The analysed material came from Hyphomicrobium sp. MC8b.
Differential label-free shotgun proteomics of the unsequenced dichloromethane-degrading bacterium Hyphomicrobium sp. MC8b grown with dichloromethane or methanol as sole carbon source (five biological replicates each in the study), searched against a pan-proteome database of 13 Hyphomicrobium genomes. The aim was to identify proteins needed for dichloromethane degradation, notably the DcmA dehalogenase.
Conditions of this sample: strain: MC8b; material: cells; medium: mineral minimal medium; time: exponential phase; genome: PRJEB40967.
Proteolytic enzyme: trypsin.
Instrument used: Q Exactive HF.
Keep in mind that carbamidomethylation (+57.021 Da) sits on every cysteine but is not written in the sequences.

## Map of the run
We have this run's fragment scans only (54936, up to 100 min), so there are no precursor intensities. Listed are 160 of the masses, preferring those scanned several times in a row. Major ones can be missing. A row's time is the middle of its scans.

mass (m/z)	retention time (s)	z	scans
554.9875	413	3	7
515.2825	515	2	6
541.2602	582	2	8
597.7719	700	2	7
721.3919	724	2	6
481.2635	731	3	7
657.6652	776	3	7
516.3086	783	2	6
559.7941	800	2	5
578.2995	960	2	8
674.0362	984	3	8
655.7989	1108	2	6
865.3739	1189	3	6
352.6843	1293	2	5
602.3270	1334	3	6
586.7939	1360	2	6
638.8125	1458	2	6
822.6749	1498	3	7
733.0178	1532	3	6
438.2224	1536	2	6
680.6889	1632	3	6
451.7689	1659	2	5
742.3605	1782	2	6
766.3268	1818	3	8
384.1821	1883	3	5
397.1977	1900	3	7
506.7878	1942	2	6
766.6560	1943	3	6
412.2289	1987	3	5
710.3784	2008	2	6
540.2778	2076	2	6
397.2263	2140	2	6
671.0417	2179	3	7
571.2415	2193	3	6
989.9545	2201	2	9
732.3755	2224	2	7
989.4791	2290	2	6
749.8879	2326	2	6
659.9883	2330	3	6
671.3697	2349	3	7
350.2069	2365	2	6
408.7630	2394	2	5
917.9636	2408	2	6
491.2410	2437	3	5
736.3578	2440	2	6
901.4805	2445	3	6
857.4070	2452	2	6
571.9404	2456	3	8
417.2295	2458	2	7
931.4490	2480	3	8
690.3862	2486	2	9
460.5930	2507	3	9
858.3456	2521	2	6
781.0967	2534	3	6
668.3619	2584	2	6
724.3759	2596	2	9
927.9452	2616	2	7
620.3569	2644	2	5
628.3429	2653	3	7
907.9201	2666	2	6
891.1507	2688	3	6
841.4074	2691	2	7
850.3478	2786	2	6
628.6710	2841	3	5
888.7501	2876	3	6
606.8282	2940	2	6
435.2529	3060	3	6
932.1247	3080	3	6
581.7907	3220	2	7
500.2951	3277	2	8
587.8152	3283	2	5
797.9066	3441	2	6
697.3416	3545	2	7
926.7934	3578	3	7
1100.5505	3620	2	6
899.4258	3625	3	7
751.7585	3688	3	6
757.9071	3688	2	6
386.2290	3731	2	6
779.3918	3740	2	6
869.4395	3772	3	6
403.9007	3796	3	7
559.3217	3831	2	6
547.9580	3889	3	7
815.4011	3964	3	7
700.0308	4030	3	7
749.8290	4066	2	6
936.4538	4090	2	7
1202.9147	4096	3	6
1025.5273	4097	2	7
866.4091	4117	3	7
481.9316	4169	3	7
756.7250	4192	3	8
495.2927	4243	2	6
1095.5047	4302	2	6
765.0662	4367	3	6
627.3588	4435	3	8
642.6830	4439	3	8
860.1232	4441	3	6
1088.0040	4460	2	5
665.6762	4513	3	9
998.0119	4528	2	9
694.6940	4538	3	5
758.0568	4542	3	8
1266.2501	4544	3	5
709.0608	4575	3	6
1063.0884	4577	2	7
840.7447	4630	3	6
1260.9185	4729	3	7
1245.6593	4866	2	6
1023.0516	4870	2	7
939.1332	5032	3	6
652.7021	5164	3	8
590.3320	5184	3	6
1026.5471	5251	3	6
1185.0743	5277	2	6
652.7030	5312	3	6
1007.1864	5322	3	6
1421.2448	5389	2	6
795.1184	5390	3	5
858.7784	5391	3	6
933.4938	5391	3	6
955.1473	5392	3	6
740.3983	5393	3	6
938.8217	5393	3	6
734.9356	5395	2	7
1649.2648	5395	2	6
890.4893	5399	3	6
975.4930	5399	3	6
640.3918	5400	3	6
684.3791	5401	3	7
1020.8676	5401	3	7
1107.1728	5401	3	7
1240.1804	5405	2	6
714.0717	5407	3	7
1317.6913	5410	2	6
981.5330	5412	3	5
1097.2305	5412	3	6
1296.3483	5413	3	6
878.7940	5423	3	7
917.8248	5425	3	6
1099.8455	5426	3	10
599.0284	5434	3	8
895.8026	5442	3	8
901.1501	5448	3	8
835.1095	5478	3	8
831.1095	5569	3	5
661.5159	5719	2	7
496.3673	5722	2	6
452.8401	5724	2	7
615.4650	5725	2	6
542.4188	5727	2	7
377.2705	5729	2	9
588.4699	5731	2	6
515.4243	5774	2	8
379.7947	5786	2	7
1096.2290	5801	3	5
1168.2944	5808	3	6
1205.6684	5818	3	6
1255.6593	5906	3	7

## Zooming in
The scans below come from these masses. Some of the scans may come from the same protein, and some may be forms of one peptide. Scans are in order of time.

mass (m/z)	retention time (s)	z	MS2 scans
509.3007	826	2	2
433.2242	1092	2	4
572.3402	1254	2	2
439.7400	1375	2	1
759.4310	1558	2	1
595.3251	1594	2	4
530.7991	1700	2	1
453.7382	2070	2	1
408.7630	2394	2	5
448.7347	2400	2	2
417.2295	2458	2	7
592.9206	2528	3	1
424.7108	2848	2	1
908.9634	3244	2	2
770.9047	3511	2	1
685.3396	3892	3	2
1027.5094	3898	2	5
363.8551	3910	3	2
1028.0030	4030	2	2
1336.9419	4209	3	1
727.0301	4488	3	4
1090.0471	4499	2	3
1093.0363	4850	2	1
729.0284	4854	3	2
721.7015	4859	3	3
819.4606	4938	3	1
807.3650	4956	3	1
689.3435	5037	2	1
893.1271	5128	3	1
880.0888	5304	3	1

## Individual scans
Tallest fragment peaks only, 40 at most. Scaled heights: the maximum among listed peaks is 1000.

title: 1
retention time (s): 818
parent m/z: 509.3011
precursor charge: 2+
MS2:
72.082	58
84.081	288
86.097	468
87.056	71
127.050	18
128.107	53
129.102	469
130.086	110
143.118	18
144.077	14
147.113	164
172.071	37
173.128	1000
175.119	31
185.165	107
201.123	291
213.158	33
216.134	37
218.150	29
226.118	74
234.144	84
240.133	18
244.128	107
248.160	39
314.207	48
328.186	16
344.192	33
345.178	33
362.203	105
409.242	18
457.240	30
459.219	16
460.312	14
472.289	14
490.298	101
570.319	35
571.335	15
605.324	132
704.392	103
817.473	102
Best hit: TVLVIETSR
Confidence: 0.45
Competing matches: something unlisted, 0.55
Protein: Uncharacterized protein (HYPDE_32828, N0B5E5, Hyphomicrobium denitrificans), if the peptide is right
Assignments: 175.119 = y1; 605.324 = y5; 704.392 = y6; 817.473 = y7; 409.242 = y7++; 201.123 = b2; 314.207 = b3; 173.128 = a2; 185.165 = internal VL-CO; 213.158 = internal VL; 72.082 = immonium V; 86.097 = immonium L/I

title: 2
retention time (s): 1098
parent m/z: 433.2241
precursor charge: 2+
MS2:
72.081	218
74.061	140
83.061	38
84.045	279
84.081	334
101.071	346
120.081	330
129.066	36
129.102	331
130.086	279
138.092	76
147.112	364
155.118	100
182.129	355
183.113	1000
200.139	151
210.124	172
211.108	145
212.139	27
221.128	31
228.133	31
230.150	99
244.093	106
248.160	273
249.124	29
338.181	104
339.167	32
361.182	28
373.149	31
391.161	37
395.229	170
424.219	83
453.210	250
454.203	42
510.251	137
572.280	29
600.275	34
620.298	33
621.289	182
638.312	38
Best hit: QVQDFTK
Confidence: 0.99
Competing matches: none
Protein: Phasin domain-containing protein (SAMN04488557_3323, A0A1I7NSX7, Hyphomicrobium facile)
Assignments: 147.112 = y1; 248.160 = y2; 395.229 = y3; 510.251 = y4; 638.312 = y5; 228.133 = b2; 129.102 = y1-H2O; 130.086 = y1-NH3; 230.150 = y2-H2O; 620.298 = y5-H2O; 621.289 = y5-NH3; 210.124 = b2-H2O; 211.108 = b2-NH3; 338.181 = b3-H2O; 339.167 = b3-NH3; 453.210 = b4-H2O; 600.275 = b5-H2O; 101.071 = a1; 200.139 = a2; 424.219 = p-H2O++; 221.128 = internal FT-CO; 244.093 = internal QD; 249.124 = internal FT; 391.161 = internal QDF; 72.081 = immonium V; 74.061 = immonium T; 84.045 = immonium Q-NH3; 84.081 = immonium K-NH3; 120.081 = immonium F

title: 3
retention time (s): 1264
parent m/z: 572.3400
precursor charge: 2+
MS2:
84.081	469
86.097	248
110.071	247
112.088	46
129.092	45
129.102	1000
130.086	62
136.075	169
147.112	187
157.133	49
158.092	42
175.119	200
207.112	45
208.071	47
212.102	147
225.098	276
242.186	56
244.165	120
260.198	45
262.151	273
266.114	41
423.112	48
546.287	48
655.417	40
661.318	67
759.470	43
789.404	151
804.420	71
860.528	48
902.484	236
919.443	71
Best hit: KIIADLEVSR
Confidence: 0.90
Competing matches: none
Assignments: 175.119 = y1; 262.151 = y2; 789.404 = y7; 902.484 = y8; 242.186 = b2; 158.092 = y1-NH3; 84.081 = immonium K-NH3; 86.097 = immonium L/I; 112.088 = immonium R-NH3

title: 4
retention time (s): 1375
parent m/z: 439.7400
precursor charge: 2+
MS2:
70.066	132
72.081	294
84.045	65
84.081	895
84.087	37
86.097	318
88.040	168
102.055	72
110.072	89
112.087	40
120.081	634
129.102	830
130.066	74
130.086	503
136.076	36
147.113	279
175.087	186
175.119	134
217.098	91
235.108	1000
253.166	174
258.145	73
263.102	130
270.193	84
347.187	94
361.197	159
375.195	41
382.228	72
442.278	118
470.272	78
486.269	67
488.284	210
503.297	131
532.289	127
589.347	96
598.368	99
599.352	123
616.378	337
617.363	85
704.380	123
Best hit: DFLRAEK
Confidence: 0.99
Competing matches: none
Protein: Thioredoxin reductase (SAMN04488557_3369, A0A1I7NT40, Hyphomicrobium facile)
Assignments: 147.113 = y1; 347.187 = y3; 503.297 = y4; 616.378 = y5; 382.228 = y6++; 263.102 = b2; 532.289 = b4; 129.102 = y1-H2O; 130.086 = y1-NH3; 258.145 = y2-H2O; 486.269 = y4-NH3; 598.368 = y5-H2O; 599.352 = y5-NH3; 88.040 = a1; 235.108 = a2; 270.193 = internal LR; 470.272 = internal LRAE; 84.045 = immonium E-H2O; 84.081 = immonium K-NH3; 86.097 = immonium L/I; 102.055 = immonium E; 112.087 = immonium R-NH3; 120.081 = immonium F

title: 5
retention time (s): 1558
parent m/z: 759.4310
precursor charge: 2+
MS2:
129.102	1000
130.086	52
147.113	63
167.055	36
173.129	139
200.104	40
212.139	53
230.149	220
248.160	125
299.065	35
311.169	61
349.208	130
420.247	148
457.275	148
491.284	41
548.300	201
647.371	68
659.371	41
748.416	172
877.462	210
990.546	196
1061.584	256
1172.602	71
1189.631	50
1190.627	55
Best hit: VTKQALETVGAATTK
Confidence: 0.99
Competing matches: none
Protein: a variant or close relative of Phasin domain-containing protein (SAMN04488557_3323, A0A1I7NSX7, Hyphomicrobium facile)
Assignments: 147.113 = y1; 248.160 = y2; 349.208 = y3; 420.247 = y4; 491.284 = y5; 548.300 = y6; 647.371 = y7; 748.416 = y8; 877.462 = y9; 990.546 = y10; 1061.584 = y11; 1189.631 = y12; 659.371 = y13++; 457.275 = b4; 129.102 = y1-H2O; 130.086 = y1-NH3; 230.149 = y2-H2O; 1172.602 = y12-NH3; 173.129 = a2; 200.104 = internal QA; 1190.627 = y12 isotope

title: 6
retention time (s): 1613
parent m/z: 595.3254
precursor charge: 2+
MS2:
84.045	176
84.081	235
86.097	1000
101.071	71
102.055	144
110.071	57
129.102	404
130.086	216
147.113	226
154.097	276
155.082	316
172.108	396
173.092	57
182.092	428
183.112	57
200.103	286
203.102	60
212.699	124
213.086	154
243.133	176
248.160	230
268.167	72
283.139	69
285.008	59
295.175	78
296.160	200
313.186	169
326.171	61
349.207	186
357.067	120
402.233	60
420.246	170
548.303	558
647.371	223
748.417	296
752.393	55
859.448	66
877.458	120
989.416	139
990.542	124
Against scan 5, this peptide measures about 328.21 Da lighter. Shared peaks include that scan's y2, y3, y4, y6, y7, y8, y9 and y10.
Best hit: QALETVGAATTK
Confidence: 0.99
Competing matches: none
Protein: a variant or close relative of Phasin domain-containing protein (SAMN04488557_3323, A0A1I7NSX7, Hyphomicrobium facile)
Assignments: 147.113 = y1; 248.160 = y2; 349.207 = y3; 420.246 = y4; 548.303 = y6; 647.371 = y7; 748.417 = y8; 877.458 = y9; 990.542 = y10; 200.103 = b2; 313.186 = b3; 129.102 = y1-H2O; 130.086 = y1-NH3; 402.233 = y4-H2O; 859.448 = y9-H2O; 182.092 = b2-H2O; 295.175 = b3-H2O; 296.160 = b3-NH3; 752.393 = b8-H2O; 101.071 = a1; 172.108 = a2; 155.082 = internal AT-H2O; 173.092 = internal AT; 203.102 = internal TT; 243.133 = internal LE; 84.045 = immonium E-H2O; 84.081 = immonium K-NH3; 86.097 = immonium L/I; 102.055 = immonium E

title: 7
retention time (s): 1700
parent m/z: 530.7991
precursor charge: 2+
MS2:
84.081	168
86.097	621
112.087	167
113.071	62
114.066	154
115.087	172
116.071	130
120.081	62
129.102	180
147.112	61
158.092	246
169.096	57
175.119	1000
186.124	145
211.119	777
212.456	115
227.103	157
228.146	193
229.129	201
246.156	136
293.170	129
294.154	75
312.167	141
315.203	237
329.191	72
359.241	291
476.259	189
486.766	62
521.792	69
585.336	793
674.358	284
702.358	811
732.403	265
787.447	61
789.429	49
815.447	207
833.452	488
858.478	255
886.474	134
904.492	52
Best hit: ARTFPEIAR
Confidence: 0.99
Competing matches: none
Protein: Phasin domain-containing protein (SAMN04488557_3323, A0A1I7NSX7, Hyphomicrobium facile)
Assignments: 175.119 = y1; 246.156 = y2; 359.241 = y3; 585.336 = y5; 293.170 = y5++; 732.403 = y6; 833.452 = y7; 228.146 = b2; 329.191 = b3; 476.259 = b4; 702.358 = b6; 815.447 = b7; 886.474 = b8; 158.092 = y1-NH3; 229.129 = y2-NH3; 486.766 = y8-NH3++; 211.119 = b2-NH3; 312.167 = b3-NH3; 674.358 = a6; 787.447 = a7; 858.478 = a8; 521.792 = p-H2O++; 227.103 = internal PE; 86.097 = immonium L/I; 112.087 = immonium R-NH3; 120.081 = immonium F

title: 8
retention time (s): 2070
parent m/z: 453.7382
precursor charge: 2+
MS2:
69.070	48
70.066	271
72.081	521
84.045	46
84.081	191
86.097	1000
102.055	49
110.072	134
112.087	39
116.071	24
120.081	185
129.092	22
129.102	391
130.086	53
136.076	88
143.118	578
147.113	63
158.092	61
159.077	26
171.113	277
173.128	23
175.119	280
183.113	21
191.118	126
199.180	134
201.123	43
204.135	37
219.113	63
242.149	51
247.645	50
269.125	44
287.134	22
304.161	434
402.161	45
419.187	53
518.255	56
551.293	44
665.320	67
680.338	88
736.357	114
Best hit: AVAFVDER
Confidence: 0.99
Competing matches: none
Protein: Squalene-hopene/tetraprenyl-beta-curcumene cyclase (SAMN04488557_2543, A0A1I7NKX1, Hyphomicrobium facile)
Assignments: 175.119 = y1; 304.161 = y2; 419.187 = y3; 518.255 = y4; 665.320 = y5; 736.357 = y6; 171.113 = b2; 242.149 = b3; 158.092 = y1-NH3; 287.134 = y2-NH3; 402.161 = y3-NH3; 143.118 = a2; 191.118 = internal AF-CO; 219.113 = internal AF; 72.081 = immonium V; 84.045 = immonium E-H2O; 102.055 = immonium E; 112.087 = immonium R-NH3; 120.081 = immonium F

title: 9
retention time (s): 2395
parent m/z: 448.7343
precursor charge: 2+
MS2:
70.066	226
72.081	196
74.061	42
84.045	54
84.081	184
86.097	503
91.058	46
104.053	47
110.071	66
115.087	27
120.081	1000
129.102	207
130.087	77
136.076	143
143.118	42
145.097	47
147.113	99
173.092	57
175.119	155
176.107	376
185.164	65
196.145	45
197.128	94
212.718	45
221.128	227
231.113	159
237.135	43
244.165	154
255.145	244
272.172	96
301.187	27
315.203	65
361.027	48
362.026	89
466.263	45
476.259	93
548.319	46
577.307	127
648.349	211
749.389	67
Best hit: FTATGFPR
Confidence: 0.99
Competing matches: none
Protein: Squalene-hopene/tetraprenyl-beta-curcumene cyclase (SAMN04488557_2543, A0A1I7NKX1, Hyphomicrobium facile)
Assignments: 175.119 = y1; 272.172 = y2; 476.259 = y4; 577.307 = y5; 648.349 = y6; 749.389 = y7; 255.145 = y2-NH3; 231.113 = b2-H2O; 221.128 = a2; 145.097 = internal TA-CO; 173.092 = internal TA; 70.066 = immonium P; 74.061 = immonium T; 120.081 = immonium F

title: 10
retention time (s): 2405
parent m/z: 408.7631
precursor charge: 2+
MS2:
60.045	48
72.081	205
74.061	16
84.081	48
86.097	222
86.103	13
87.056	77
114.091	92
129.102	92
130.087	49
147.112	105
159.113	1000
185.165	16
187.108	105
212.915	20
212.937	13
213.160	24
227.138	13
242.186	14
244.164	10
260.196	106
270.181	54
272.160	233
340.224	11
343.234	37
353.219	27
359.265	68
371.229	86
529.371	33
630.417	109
Best hit: SVTGIVLK
Confidence: 0.85
Competing matches: something unlisted, 0.15
Protein: Thioredoxin reductase (SAMN04488557_3369, A0A1I7NT40, Hyphomicrobium facile)
Assignments: 147.112 = y1; 260.196 = y2; 359.265 = y3; 529.371 = y5; 630.417 = y6; 187.108 = b2; 129.102 = y1-H2O; 130.087 = y1-NH3; 242.186 = y2-H2O; 60.045 = a1; 159.113 = a2; 185.165 = internal IV-CO; 213.160 = internal IV; 270.181 = internal GIV; 272.160 = internal TGI; 371.229 = internal VTGI; 72.081 = immonium V; 74.061 = immonium T; 84.081 = immonium K-NH3; 86.097 = immonium L/I

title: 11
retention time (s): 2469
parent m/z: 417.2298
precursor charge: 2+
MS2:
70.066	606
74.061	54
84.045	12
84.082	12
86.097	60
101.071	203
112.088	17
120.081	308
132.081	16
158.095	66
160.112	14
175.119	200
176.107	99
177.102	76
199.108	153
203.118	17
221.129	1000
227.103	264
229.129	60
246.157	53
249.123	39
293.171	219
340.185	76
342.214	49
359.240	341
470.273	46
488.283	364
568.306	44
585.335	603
Relative to scan 7, the neutral mass is about 227.14 Da lighter. Shared peaks include scan 7's y1, y2, y3, y5 and y5++. Moved by the same mass: that scan's b4 to 249.123 (b2 here).
Best hit: TFPEIAR
Confidence: 0.99
Competing matches: none
Protein: Phasin domain-containing protein (SAMN04488557_3323, A0A1I7NSX7, Hyphomicrobium facile)
Assignments: 175.119 = y1; 246.157 = y2; 359.240 = y3; 488.283 = y4; 585.335 = y5; 293.171 = y5++; 249.123 = b2; 158.095 = y1-NH3; 229.129 = y2-NH3; 342.214 = y3-NH3; 470.273 = y4-H2O; 568.306 = y5-NH3; 74.061 = a1; 221.129 = a2; 199.108 = internal PE-CO; 227.103 = internal PE; 340.185 = internal PEI; 70.066 = immonium P; 84.045 = immonium E-H2O; 86.097 = immonium L/I; 112.088 = immonium R-NH3; 120.081 = immonium F

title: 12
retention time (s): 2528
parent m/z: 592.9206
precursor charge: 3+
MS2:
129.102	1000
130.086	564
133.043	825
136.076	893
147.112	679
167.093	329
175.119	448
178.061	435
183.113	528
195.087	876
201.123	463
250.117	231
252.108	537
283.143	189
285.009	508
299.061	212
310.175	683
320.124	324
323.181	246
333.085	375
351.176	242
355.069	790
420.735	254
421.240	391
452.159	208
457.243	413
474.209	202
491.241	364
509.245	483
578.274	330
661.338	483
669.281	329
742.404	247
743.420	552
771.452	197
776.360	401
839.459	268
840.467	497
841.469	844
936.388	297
Best hit: GHGVSACATCDGFFYK
Confidence: 0.99
Competing matches: none
Protein: Thioredoxin reductase (SAMN04488557_3369, A0A1I7NT40, Hyphomicrobium facile)
Assignments: 147.112 = y1; 310.175 = y2; 457.243 = y3; 661.338 = y5; 776.360 = y6; 936.388 = y7; 195.087 = b2; 252.108 = b3; 351.176 = b4; 509.245 = b6; 669.281 = b7; 129.102 = y1-H2O; 130.086 = y1-NH3; 167.093 = a2; 323.181 = a4; 320.124 = internal DGF; 333.085 = internal CDG; 133.043 = immonium C(cam); 136.076 = immonium Y

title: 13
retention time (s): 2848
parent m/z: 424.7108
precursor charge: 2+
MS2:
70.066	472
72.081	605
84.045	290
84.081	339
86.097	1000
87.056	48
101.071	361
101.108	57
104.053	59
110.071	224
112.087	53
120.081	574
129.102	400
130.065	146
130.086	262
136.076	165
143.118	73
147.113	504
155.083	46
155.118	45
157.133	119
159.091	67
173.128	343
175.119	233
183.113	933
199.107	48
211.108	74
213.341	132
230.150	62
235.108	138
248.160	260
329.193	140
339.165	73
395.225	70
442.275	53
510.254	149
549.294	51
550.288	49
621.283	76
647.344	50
Compared with scan 2, the neutral mass is about 17.03 Da lighter. Shared peaks include that scan's y1, y2, y3 and y4. Moved by the same mass: scan 2's b2 to 211.108.
Best hit: (-17.03)-QVQDFTK
Confidence: 0.99
Competing matches: none
Protein: Phasin domain-containing protein (SAMN04488557_3323, A0A1I7NSX7, Hyphomicrobium facile)
Assignments: 147.113 = y1; 248.160 = y2; 395.225 = y3; 510.254 = y4; 211.108 = b2; 339.165 = b3; 129.102 = y1-H2O; 130.086 = y1-NH3; 230.150 = y2-H2O; 621.283 = y5-NH3; 84.045 = a1; 183.113 = a2; 72.081 = immonium V; 84.081 = immonium K-NH3; 101.071 = immonium Q; 101.108 = immonium K; 120.081 = immonium F

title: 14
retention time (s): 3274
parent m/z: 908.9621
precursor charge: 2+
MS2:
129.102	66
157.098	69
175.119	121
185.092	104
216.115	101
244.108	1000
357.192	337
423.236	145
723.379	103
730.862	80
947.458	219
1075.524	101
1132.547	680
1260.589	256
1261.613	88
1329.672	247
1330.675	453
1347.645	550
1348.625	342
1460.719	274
Best hit: GWILSQGGASH(+15.99)ANVFTR
Confidence: 0.40
Competing matches: something unlisted, 0.60
Protein: Squalene-hopene/tetraprenyl-beta-curcumene cyclase (SAMN04488557_2543, A0A1I7NKX1, Hyphomicrobium facile), if the peptide is right
Assignments: 175.119 = y1; 423.236 = y3; 947.458 = y8; 1075.524 = y10; 1132.547 = y11; 1260.589 = y12; 1347.645 = y13; 1460.719 = y14; 730.862 = y14++; 244.108 = b2; 357.192 = b3; 216.115 = a2

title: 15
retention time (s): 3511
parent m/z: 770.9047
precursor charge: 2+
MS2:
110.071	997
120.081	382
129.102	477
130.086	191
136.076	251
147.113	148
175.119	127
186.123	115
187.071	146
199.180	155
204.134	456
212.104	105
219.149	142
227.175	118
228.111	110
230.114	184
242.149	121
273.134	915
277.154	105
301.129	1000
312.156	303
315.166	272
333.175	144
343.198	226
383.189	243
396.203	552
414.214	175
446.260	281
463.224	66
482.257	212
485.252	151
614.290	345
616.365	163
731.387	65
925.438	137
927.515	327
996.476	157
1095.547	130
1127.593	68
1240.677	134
Best hit: HYLAEPVDAALE(+14.02)AK
Confidence: 0.85
Competing matches: something unlisted, 0.15
Protein: Squalene-hopene/tetraprenyl-beta-curcumene cyclase (SAMN04488557_2543, A0A1I7NKX1, Hyphomicrobium facile)
Assignments: 147.113 = y1; 616.365 = y6; 731.387 = y7; 927.515 = y9; 1127.593 = y11; 1240.677 = y12; 301.129 = b2; 414.214 = b3; 485.252 = b4; 614.290 = b5; 925.438 = b8; 463.224 = b8++; 996.476 = b9; 129.102 = y1-H2O; 130.086 = y1-NH3; 343.198 = y3-H2O; 396.203 = b3-H2O; 273.134 = a2; 187.071 = internal DA; 277.154 = internal YL; 312.156 = internal PVD; 110.071 = immonium H; 136.076 = immonium Y

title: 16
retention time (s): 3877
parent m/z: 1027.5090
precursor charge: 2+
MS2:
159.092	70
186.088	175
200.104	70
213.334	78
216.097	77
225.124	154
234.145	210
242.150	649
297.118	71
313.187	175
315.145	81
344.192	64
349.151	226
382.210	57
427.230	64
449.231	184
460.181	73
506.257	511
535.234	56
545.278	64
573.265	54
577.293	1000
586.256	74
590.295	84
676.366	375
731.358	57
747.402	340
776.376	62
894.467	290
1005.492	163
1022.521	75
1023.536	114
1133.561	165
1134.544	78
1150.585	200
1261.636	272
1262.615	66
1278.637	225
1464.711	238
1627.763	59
Best hit: LQANYWQQQFAVAGSQSK
Confidence: 0.99
Competing matches: none
Protein: Phasin domain-containing protein (SAMN04488557_3323, A0A1I7NSX7, Hyphomicrobium facile)
Assignments: 234.145 = y2; 449.231 = y4; 506.257 = y5; 577.293 = y6; 676.366 = y7; 747.402 = y8; 894.467 = y9; 1022.521 = y10; 1150.585 = y11; 1278.637 = y12; 1464.711 = y13; 1627.763 = y14; 242.150 = b2; 313.187 = b3; 427.230 = b4; 590.295 = b5; 776.376 = b6; 344.192 = y3-H2O; 1005.492 = y10-NH3; 1133.561 = y11-NH3; 1261.636 = y12-NH3; 225.124 = b2-NH3; 573.265 = b5-NH3; 186.088 = internal AN; 200.104 = internal QA; 216.097 = internal SQ; 315.145 = internal WQ; 349.151 = internal ANY; 535.234 = internal ANYW; 159.092 = immonium W

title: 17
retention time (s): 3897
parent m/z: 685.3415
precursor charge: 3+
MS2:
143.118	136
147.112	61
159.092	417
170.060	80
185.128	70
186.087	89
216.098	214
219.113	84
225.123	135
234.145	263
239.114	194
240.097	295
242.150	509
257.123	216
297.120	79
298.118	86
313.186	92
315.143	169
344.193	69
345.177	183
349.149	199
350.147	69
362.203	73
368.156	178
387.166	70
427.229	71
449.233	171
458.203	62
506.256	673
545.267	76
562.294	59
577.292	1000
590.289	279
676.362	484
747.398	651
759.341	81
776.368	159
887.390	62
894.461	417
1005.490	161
Same neutral mass as scan 16, at another charge and at about the same time. Shared peaks include that scan's b6, y2, y4, y5, y6, y7, y8 and y9.
Best hit: LQANYWQQQFAVAGSQSK
Confidence: 0.99
Competing matches: none
Protein: Phasin domain-containing protein (SAMN04488557_3323, A0A1I7NSX7, Hyphomicrobium facile)
Assignments: 147.112 = y1; 234.145 = y2; 362.203 = y3; 449.233 = y4; 225.123 = y4++; 506.256 = y5; 577.292 = y6; 676.362 = y7; 747.398 = y8; 894.461 = y9; 242.150 = b2; 313.186 = b3; 427.229 = b4; 590.289 = b5; 776.368 = b6; 344.193 = y3-H2O; 345.177 = y3-NH3; 1005.490 = y10-NH3; 759.341 = b6-NH3; 887.390 = b7-NH3; 562.294 = a5; 186.087 = internal AN; 216.098 = internal SQ; 219.113 = internal FA; 257.123 = internal QQ; 315.143 = internal WQ; 349.149 = internal ANY; 350.147 = internal YW; 159.092 = immonium W

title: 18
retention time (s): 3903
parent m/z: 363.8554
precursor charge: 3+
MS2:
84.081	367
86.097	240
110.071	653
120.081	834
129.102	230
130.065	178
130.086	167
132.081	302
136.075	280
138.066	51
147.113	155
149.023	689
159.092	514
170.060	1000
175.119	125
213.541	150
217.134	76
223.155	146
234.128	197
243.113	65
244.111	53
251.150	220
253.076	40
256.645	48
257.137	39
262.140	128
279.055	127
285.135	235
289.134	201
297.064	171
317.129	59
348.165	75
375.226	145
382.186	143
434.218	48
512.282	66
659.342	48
Best hit: WFPFHLDK
Confidence: 0.75
Competing matches: WFPFHIDK, 0.20
Leucine and isoleucine cannot be told apart here.
Protein: Squalene-hopene/tetraprenyl-beta-curcumene cyclase (SAMN04488557_2543, A0A1I7NKX1, Hyphomicrobium facile)
Assignments (best match): 147.113 = y1; 262.140 = y2; 375.226 = y3; 512.282 = y4; 256.645 = y4++; 129.102 = y1-H2O; 130.086 = y1-NH3; 382.186 = internal PFH; 84.081 = immonium K-NH3; 86.097 = immonium L/I; 110.071 = immonium H; 120.081 = immonium F; 159.092 = immonium W

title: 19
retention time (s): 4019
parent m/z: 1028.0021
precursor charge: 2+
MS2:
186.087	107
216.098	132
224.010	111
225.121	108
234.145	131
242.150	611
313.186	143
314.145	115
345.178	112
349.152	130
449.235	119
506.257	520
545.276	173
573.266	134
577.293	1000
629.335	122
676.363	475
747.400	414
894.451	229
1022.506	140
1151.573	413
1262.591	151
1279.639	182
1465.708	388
Compared with scan 16, the neutral mass is about 0.99 Da heavier. Shared peaks include that scan's b2, b3, y2, y4, y5, y6, y7 and y8. Shifted by that mass: that scan's y11 to 1151.573, y12 to 1279.639, y13 to 1465.708.
Best hit: LQANYWQQ(+0.98)QFAVAGSQSK
Confidence: 0.60
Competing matches: LQANYWQQQ(+0.98)FAVAGSQSK, 0.35
These differ only in where the modification sits.
Protein: Phasin domain-containing protein (SAMN04488557_3323, A0A1I7NSX7, Hyphomicrobium facile)
Assignments (best match): 234.145 = y2; 449.235 = y4; 506.257 = y5; 577.293 = y6; 676.363 = y7; 747.400 = y8; 1151.573 = y11; 1279.639 = y12; 1465.708 = y13; 242.150 = b2; 313.186 = b3; 345.178 = y3-NH3; 1262.591 = y12-NH3; 225.121 = b2-NH3; 573.266 = b5-NH3; 186.087 = internal AN; 216.098 = internal SQ; 314.145 = internal QAN; 349.152 = internal ANY

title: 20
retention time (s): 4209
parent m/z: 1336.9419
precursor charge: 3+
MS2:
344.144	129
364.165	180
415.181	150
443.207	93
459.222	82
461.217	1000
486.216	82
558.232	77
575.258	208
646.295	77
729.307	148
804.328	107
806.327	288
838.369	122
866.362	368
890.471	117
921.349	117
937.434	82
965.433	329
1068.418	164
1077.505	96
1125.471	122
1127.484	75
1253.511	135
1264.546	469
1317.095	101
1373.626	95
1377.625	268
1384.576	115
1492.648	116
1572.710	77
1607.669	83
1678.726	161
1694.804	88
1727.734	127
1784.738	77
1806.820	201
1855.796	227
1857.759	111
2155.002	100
Best hit: no peptide assigned

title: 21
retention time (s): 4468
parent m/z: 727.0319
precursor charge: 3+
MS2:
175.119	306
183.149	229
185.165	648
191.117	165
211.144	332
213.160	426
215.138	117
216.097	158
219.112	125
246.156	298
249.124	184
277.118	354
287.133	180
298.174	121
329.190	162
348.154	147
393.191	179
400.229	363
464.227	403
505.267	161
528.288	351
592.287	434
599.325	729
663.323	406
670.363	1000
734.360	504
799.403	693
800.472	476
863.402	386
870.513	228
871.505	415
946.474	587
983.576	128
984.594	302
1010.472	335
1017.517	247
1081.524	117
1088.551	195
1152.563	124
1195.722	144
Best hit: IVANTLANTEAAFEAAQAM(+15.99)AR
Confidence: 0.99
Competing matches: none
Protein: Phasin domain-containing protein (SAMN04488557_3323, A0A1I7NSX7, Hyphomicrobium facile)
Assignments: 175.119 = y1; 246.156 = y2; 393.191 = y3; 464.227 = y4; 592.287 = y5; 663.323 = y6; 734.360 = y7; 863.402 = y8; 1010.472 = y9; 213.160 = b2; 329.190 = y3-CH4SO; 400.229 = y4-CH4SO; 528.288 = y5-CH4SO; 599.325 = y6-CH4SO; 670.363 = y7-CH4SO; 799.403 = y8-CH4SO; 946.474 = y9-CH4SO; 1017.517 = y10-CH4SO; 1088.551 = y11-CH4SO; 185.165 = a2; 287.133 = internal ANT; 348.154 = internal AFE

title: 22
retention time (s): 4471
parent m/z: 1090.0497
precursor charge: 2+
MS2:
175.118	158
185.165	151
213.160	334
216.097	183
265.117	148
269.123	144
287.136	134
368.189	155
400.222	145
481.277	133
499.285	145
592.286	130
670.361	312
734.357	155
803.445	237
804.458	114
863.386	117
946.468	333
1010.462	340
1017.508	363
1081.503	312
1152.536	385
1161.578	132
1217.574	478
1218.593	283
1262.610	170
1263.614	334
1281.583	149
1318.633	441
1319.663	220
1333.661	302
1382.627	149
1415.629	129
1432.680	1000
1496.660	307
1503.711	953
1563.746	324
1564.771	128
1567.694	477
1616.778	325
The same neutral mass as scan 21, in a different charge state and at about the same time. Shared peaks include scan 21's b2, y1, y5, y7, y8 and y9.
Best hit: IVANTLANTEAAFEAAQAM(+15.99)AR
Confidence: 0.99
Competing matches: none
Protein: Phasin domain-containing protein (SAMN04488557_3323, A0A1I7NSX7, Hyphomicrobium facile)
Assignments: 175.118 = y1; 592.286 = y5; 734.357 = y7; 863.386 = y8; 1010.462 = y9; 1081.503 = y10; 1152.536 = y11; 1281.583 = y12; 1382.627 = y13; 1496.660 = y14; 1567.694 = y15; 213.160 = b2; 499.285 = b5; 670.361 = y7-CH4SO; 946.468 = y9-CH4SO; 1017.508 = y10-CH4SO; 1318.633 = y13-CH4SO; 1432.680 = y14-CH4SO; 1503.711 = y15-CH4SO; 481.277 = b5-H2O; 185.165 = a2; 269.123 = internal ANT-H2O; 287.136 = internal ANT

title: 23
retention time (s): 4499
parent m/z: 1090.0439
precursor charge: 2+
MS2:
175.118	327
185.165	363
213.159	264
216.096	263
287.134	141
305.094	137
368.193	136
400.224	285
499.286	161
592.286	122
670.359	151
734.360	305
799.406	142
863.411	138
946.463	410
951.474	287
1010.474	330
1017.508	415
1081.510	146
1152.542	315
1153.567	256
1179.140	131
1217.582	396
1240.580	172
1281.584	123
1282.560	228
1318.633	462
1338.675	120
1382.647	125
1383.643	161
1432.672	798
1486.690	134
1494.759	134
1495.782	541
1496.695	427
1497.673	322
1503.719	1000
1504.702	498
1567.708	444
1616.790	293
Same neutral mass as scan 21, at another charge. The peaks in common include that scan's b2, y1, y5, y7, y8 and y9.
Best hit: IVANTLANTEAAFEAAQAM(+15.99)AR
Confidence: 0.99
Competing matches: none
Protein: Phasin domain-containing protein (SAMN04488557_3323, A0A1I7NSX7, Hyphomicrobium facile)
Assignments: 175.118 = y1; 592.286 = y5; 734.360 = y7; 863.411 = y8; 1010.474 = y9; 1081.510 = y10; 1152.542 = y11; 1281.584 = y12; 1382.647 = y13; 1496.695 = y14; 1567.708 = y15; 213.159 = b2; 499.286 = b5; 670.359 = y7-CH4SO; 799.406 = y8-CH4SO; 1017.508 = y10-CH4SO; 1217.582 = y12-CH4SO; 1318.633 = y13-CH4SO; 1432.672 = y14-CH4SO; 1503.719 = y15-CH4SO; 1616.790 = y16-CH4SO; 185.165 = a2; 287.134 = internal ANT; 1383.643 = y13 isotope

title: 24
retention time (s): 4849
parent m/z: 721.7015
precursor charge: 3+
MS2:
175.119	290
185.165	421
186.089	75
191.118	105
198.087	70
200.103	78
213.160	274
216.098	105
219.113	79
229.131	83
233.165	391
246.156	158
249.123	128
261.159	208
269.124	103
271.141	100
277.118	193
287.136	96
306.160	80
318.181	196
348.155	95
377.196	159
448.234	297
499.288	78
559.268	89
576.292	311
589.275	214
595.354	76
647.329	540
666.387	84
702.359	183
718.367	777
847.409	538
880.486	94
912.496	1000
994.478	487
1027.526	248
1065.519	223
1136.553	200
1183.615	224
Against scan 23, the neutral mass is about 15.99 Da lighter. Shared peaks include scan 23's b2, b5 and y1. Shifted by that mass: scan 23's y5 to 576.292, y7 to 718.367, y8 to 847.409, y9 to 994.478, y10 to 1065.519.
Best hit: IVANTLANTEAAFEAAQAMAR
Confidence: 0.99
Competing matches: none
Protein: Phasin domain-containing protein (SAMN04488557_3323, A0A1I7NSX7, Hyphomicrobium facile)
Assignments: 175.119 = y1; 246.156 = y2; 377.196 = y3; 448.234 = y4; 576.292 = y5; 647.329 = y6; 718.367 = y7; 847.409 = y8; 994.478 = y9; 1065.519 = y10; 1136.553 = y11; 213.160 = b2; 499.288 = b5; 229.131 = y2-NH3; 559.268 = y5-NH3; 666.387 = b7-NH3; 880.486 = b9-H2O; 185.165 = a2; 186.089 = internal AN; 191.118 = internal AF-CO; 198.087 = internal NT-H2O; 200.103 = internal AQ; 216.098 = internal NT; 219.113 = internal AF; 249.123 = internal FE-CO; 269.124 = internal ANT-H2O; 271.141 = internal AAQ; 277.118 = internal FE; 287.136 = internal ANT; 348.155 = internal AFE

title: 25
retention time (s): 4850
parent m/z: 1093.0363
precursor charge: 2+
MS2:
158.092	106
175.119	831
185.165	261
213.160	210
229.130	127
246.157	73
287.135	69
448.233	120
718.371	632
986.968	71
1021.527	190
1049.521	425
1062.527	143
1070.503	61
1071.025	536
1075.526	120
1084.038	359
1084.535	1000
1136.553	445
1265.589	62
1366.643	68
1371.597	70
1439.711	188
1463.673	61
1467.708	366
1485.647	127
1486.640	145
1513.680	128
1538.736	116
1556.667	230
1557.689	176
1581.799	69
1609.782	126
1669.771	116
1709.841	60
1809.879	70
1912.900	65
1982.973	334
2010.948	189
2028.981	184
Best hit: unknown

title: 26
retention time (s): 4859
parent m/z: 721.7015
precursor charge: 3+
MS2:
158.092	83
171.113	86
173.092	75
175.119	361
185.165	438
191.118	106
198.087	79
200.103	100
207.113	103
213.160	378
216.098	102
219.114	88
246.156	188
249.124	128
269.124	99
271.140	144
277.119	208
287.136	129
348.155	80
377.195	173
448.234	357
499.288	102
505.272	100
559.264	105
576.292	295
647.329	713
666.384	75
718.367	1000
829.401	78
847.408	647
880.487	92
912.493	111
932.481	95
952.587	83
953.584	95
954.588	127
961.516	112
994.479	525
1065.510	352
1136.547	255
The same precursor as scan 24 and at about the same time. The peaks in common include that scan's y4, y5, y6, y7, y8, y9, y10 and y11.
Best hit: IVANTLANTEAAFEAAQAMAR
Confidence: 0.99
Competing matches: none
Protein: Phasin domain-containing protein (SAMN04488557_3323, A0A1I7NSX7, Hyphomicrobium facile)
Assignments: 175.119 = y1; 246.156 = y2; 377.195 = y3; 448.234 = y4; 576.292 = y5; 647.329 = y6; 718.367 = y7; 847.408 = y8; 994.479 = y9; 1065.510 = y10; 1136.547 = y11; 213.160 = b2; 499.288 = b5; 158.092 = y1-NH3; 559.264 = y5-NH3; 829.401 = y8-H2O; 666.384 = b7-NH3; 880.487 = b9-H2O; 185.165 = a2; 171.113 = internal VA; 191.118 = internal AF-CO; 198.087 = internal NT-H2O; 200.103 = internal AQ; 216.098 = internal NT; 219.114 = internal AF; 249.124 = internal FE-CO; 269.124 = internal ANT-H2O; 271.140 = internal AAQ; 277.119 = internal FE; 287.136 = internal ANT; 348.155 = internal AFE

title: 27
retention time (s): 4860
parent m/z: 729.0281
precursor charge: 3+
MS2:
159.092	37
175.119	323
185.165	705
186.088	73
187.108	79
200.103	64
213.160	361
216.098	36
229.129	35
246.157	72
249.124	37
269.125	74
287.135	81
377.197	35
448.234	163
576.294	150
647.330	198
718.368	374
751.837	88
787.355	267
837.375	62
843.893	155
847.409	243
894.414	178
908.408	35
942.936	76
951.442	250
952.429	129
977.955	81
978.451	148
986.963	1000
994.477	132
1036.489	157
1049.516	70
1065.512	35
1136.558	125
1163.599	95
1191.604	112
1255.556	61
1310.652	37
Relative to scan 24, the neutral mass is about 21.98 Da heavier. The peaks in common include scan 24's y4, y5, y6, y7, y8, y9, y10 and y11.
Best hit: IVANTLANTEAAFEAAQAMAR and a sodium ion in place of a proton (+21.982 Da), position not fixed by the fragments
Confidence: 0.90
Competing matches: none
Protein: Phasin domain-containing protein (SAMN04488557_3323, A0A1I7NSX7, Hyphomicrobium facile)
Assignments: 175.119 = y1; 246.157 = y2; 377.197 = y3; 448.234 = y4; 576.294 = y5; 647.330 = y6; 718.368 = y7; 847.409 = y8; 994.477 = y9; 1065.512 = y10; 1136.558 = y11; 751.837 = y14++; 787.355 = y15++; 843.893 = y16++; 894.414 = y17++; 951.442 = y18++; 986.963 = y19++; 1036.489 = y20++; 213.160 = b2; 1049.516 = b10; 1191.604 = b12; 229.129 = y2-NH3; 942.936 = y18-NH3++; 977.955 = y19-H2O++; 978.451 = y19-NH3++; 185.165 = a2; 1163.599 = a12; 186.088 = internal AN; 200.103 = internal AQ; 216.098 = internal NT; 269.125 = internal ANT-H2O; 287.135 = internal ANT

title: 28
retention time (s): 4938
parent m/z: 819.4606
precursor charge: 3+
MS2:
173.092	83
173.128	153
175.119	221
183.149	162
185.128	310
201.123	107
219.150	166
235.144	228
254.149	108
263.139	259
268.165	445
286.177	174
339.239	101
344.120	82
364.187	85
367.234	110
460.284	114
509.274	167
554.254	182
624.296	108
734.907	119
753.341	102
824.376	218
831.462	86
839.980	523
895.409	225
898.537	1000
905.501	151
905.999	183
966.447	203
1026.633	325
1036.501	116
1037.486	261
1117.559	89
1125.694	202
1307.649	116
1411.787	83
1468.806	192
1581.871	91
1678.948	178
Best hit: LATVYVMPLGGNDVKPVIEALTR
Confidence: 0.99
Competing matches: none
Assignments: 175.119 = y1; 460.284 = y4; 898.537 = y8; 1026.633 = y9; 1125.694 = y10; 1411.787 = y13; 1468.806 = y14; 734.907 = y14++; 1581.871 = y15; 1678.948 = y16; 839.980 = y16++; 905.501 = y17++; 185.128 = b2; 286.177 = b3; 831.462 = y16-NH3++; 268.165 = b3-H2O; 367.234 = b4-H2O; 173.092 = internal AT; 173.128 = internal TV-CO; 201.123 = internal TV; 235.144 = internal VY-CO; 263.139 = internal VY; 344.120 = internal GGND; 364.187 = internal TVY; 554.254 = internal PLGGND; 905.999 = y17++ isotope

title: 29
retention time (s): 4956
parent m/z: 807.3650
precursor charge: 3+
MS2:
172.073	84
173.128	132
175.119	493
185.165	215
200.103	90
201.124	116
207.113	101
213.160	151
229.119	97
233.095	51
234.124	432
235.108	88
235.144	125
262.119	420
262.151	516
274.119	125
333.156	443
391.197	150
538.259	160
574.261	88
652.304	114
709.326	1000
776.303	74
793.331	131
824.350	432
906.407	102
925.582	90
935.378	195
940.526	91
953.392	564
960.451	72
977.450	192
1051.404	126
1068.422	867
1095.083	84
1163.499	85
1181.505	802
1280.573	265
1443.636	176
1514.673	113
Best hit: none found

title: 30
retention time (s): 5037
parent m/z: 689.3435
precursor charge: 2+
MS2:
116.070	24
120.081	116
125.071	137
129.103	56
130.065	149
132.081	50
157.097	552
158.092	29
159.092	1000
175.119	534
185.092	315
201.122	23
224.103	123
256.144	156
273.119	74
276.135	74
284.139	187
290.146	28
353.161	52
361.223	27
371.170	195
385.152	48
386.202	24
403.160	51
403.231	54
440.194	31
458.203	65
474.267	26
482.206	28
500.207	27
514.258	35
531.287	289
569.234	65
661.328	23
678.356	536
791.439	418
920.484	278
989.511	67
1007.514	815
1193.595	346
Best hit: SPWSEIFGAIDR
Confidence: 0.99
Competing matches: none
Protein: Squalene-hopene/tetraprenyl-beta-curcumene cyclase (SAMN04488557_2543, A0A1I7NKX1, Hyphomicrobium facile)
Assignments: 175.119 = y1; 290.146 = y2; 403.231 = y3; 474.267 = y4; 531.287 = y5; 678.356 = y6; 791.439 = y7; 920.484 = y8; 1007.514 = y9; 1193.595 = y10; 185.092 = b2; 371.170 = b3; 458.203 = b4; 158.092 = y1-NH3; 273.119 = y2-NH3; 386.202 = y3-NH3; 514.258 = y5-NH3; 661.328 = y6-NH3; 989.511 = y9-H2O; 353.161 = b3-H2O; 440.194 = b4-H2O; 569.234 = b5-H2O; 157.097 = a2; 256.144 = internal PW-CO; 276.135 = internal FGA; 284.139 = internal PW; 385.152 = internal WSE-H2O; 403.160 = internal WSE; 120.081 = immonium F; 159.092 = immonium W

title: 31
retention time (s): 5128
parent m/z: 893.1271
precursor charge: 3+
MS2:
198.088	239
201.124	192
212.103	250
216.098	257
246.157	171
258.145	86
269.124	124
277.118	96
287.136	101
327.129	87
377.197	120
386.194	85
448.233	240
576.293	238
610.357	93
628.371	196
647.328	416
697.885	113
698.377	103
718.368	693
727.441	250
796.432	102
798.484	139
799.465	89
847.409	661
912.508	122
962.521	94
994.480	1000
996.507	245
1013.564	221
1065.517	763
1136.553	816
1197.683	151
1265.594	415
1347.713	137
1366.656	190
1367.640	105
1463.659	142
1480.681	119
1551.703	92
Compared with scan 24, the neutral mass is about 514.28 Da heavier. Recurring here: scan 24's y4, y5, y6, y7, y8, y9, y10 and y11. Shifted by that mass: scan 24's b2 to 727.441 (b7 here), b5 to 1013.564 (b10 here).
Best hit: SIGEKIVANTLANTEAAFEAAQAMAR
Confidence: 0.99
Competing matches: none
Protein: Phasin domain-containing protein (SAMN04488557_3323, A0A1I7NSX7, Hyphomicrobium facile)
Assignments: 246.157 = y2; 377.197 = y3; 448.233 = y4; 576.293 = y5; 647.328 = y6; 718.368 = y7; 847.409 = y8; 994.480 = y9; 1065.517 = y10; 1136.553 = y11; 1265.594 = y12; 1366.656 = y13; 1480.681 = y14; 201.124 = b2; 258.145 = b3; 628.371 = b6; 727.441 = b7; 912.508 = b9; 1013.564 = b10; 1197.683 = b12; 1463.659 = y14-NH3; 610.357 = b6-H2O; 697.885 = b14-H2O++; 698.377 = b14-NH3++; 198.088 = internal NT-H2O; 216.098 = internal NT; 269.124 = internal ANT-H2O; 277.118 = internal FE; 287.136 = internal ANT

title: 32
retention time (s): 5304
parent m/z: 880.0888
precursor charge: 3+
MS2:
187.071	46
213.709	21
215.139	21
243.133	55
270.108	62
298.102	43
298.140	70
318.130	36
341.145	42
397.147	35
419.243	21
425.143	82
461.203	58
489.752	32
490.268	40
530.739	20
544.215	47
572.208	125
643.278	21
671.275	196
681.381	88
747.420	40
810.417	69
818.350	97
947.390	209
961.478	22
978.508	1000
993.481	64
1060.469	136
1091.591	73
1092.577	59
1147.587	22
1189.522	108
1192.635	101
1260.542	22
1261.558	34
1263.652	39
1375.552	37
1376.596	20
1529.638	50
Best hit: DDGHFVFELEADATIPAEYVLMR
Confidence: 0.99
Competing matches: none
Protein: Squalene-hopene/tetraprenyl-beta-curcumene cyclase (SAMN04488557_2543, A0A1I7NKX1, Hyphomicrobium facile)
Assignments: 419.243 = y3; 681.381 = y5; 810.417 = y6; 978.508 = y8; 489.752 = y8++; 1091.591 = y9; 1192.635 = y10; 425.143 = b4; 572.208 = b5; 671.275 = b6; 818.350 = b7; 947.390 = b8; 1060.469 = b9; 530.739 = b9++; 1189.522 = b10; 1260.542 = b11; 961.478 = y8-NH3; 1529.638 = b14-H2O; 397.147 = a4; 544.215 = a5; 643.278 = a6; 187.071 = internal AD; 215.139 = internal TI; 243.133 = internal EL; 298.140 = internal PAE; 461.203 = internal PAEY

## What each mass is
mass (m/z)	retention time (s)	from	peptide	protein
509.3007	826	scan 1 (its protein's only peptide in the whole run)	TVLVIETSR (only a guess)	Uncharacterized protein (N0B5E5), if the peptide is right (rests on one peptide)
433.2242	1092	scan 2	QVQDFTK	Phasin domain-containing protein (A0A1I7NSX7)
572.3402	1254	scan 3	KIIADLEVSR	-
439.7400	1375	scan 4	DFLRAEK	Thioredoxin reductase (A0A1I7NT40)
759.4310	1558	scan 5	VTKQALETVGAATTK	a variant or close relative of Phasin domain-containing protein (A0A1I7NSX7)
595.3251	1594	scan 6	QALETVGAATTK	a variant or close relative of Phasin domain-containing protein (A0A1I7NSX7)
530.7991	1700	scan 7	ARTFPEIAR	Phasin domain-containing protein (A0A1I7NSX7)
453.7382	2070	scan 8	AVAFVDER	Squalene-hopene/tetraprenyl-beta-curcumene cyclase (A0A1I7NKX1)
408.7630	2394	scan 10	SVTGIVLK	Thioredoxin reductase (A0A1I7NT40)
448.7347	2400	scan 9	FTATGFPR	Squalene-hopene/tetraprenyl-beta-curcumene cyclase (A0A1I7NKX1)
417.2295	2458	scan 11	TFPEIAR	Phasin domain-containing protein (A0A1I7NSX7)
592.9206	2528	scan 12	GHGVSACATCDGFFYK	Thioredoxin reductase (A0A1I7NT40)
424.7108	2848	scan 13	(-17.03)-QVQDFTK	Phasin domain-containing protein (A0A1I7NSX7)
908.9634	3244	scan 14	GWILSQGGASH(+15.99)ANVFTR (only a guess)	Squalene-hopene/tetraprenyl-beta-curcumene cyclase (A0A1I7NKX1), if the peptide is right
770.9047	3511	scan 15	HYLAEPVDAALE(+14.02)AK	Squalene-hopene/tetraprenyl-beta-curcumene cyclase (A0A1I7NKX1)
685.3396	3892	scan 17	LQANYWQQQFAVAGSQSK	Phasin domain-containing protein (A0A1I7NSX7)
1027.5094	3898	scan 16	LQANYWQQQFAVAGSQSK	Phasin domain-containing protein (A0A1I7NSX7)
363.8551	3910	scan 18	WFPFHLDK (I or L uncertain)	Squalene-hopene/tetraprenyl-beta-curcumene cyclase (A0A1I7NKX1)
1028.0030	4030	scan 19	LQANYWQQ(+0.98)QFAVAGSQSK (site uncertain)	Phasin domain-containing protein (A0A1I7NSX7)
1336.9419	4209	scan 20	unassigned	-
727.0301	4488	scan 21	IVANTLANTEAAFEAAQAM(+15.99)AR	Phasin domain-containing protein (A0A1I7NSX7)
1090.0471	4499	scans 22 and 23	IVANTLANTEAAFEAAQAM(+15.99)AR	Phasin domain-containing protein (A0A1I7NSX7)
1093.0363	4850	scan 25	unassigned	-
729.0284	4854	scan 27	IVANTLANTEAAFEAAQAMAR + a sodium ion in place of a proton (+21.982 Da) (site open)	Phasin domain-containing protein (A0A1I7NSX7)
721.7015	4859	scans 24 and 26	IVANTLANTEAAFEAAQAMAR	Phasin domain-containing protein (A0A1I7NSX7)
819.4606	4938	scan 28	LATVYVMPLGGNDVKPVIEALTR	-
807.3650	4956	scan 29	unassigned	-
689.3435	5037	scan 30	SPWSEIFGAIDR	Squalene-hopene/tetraprenyl-beta-curcumene cyclase (A0A1I7NKX1)
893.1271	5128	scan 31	SIGEKIVANTLANTEAAFEAAQAMAR	Phasin domain-containing protein (A0A1I7NSX7)
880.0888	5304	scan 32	DDGHFVFELEADATIPAEYVLMR	Squalene-hopene/tetraprenyl-beta-curcumene cyclase (A0A1I7NKX1)

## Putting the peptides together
- Scans 2, 5, 6, 7, 11, 13, 16, 17, 19, 21, 22, 23, 24, 26, 27 and 31: 8 peptides of Phasin domain-containing protein (SAMN04488557_3323, A0A1I7NSX7, Hyphomicrobium facile) or of its close relatives.
- Scans 4, 10 and 12: 3 peptides of Thioredoxin reductase (SAMN04488557_3369, A0A1I7NT40, Hyphomicrobium facile). These scans cover residues 132-147, 181-187 and 218-225 of its 322 residues.
- Scans 8, 9, 15, 18, 30 and 32: 6 peptides of Squalene-hopene/tetraprenyl-beta-curcumene cyclase (SAMN04488557_2543, A0A1I7NKX1, Hyphomicrobium facile). These scans cover residues 43-79, 174-181, 233-244, 265-272 and 623-630 of its 666 residues. Scan 14 may belong here too.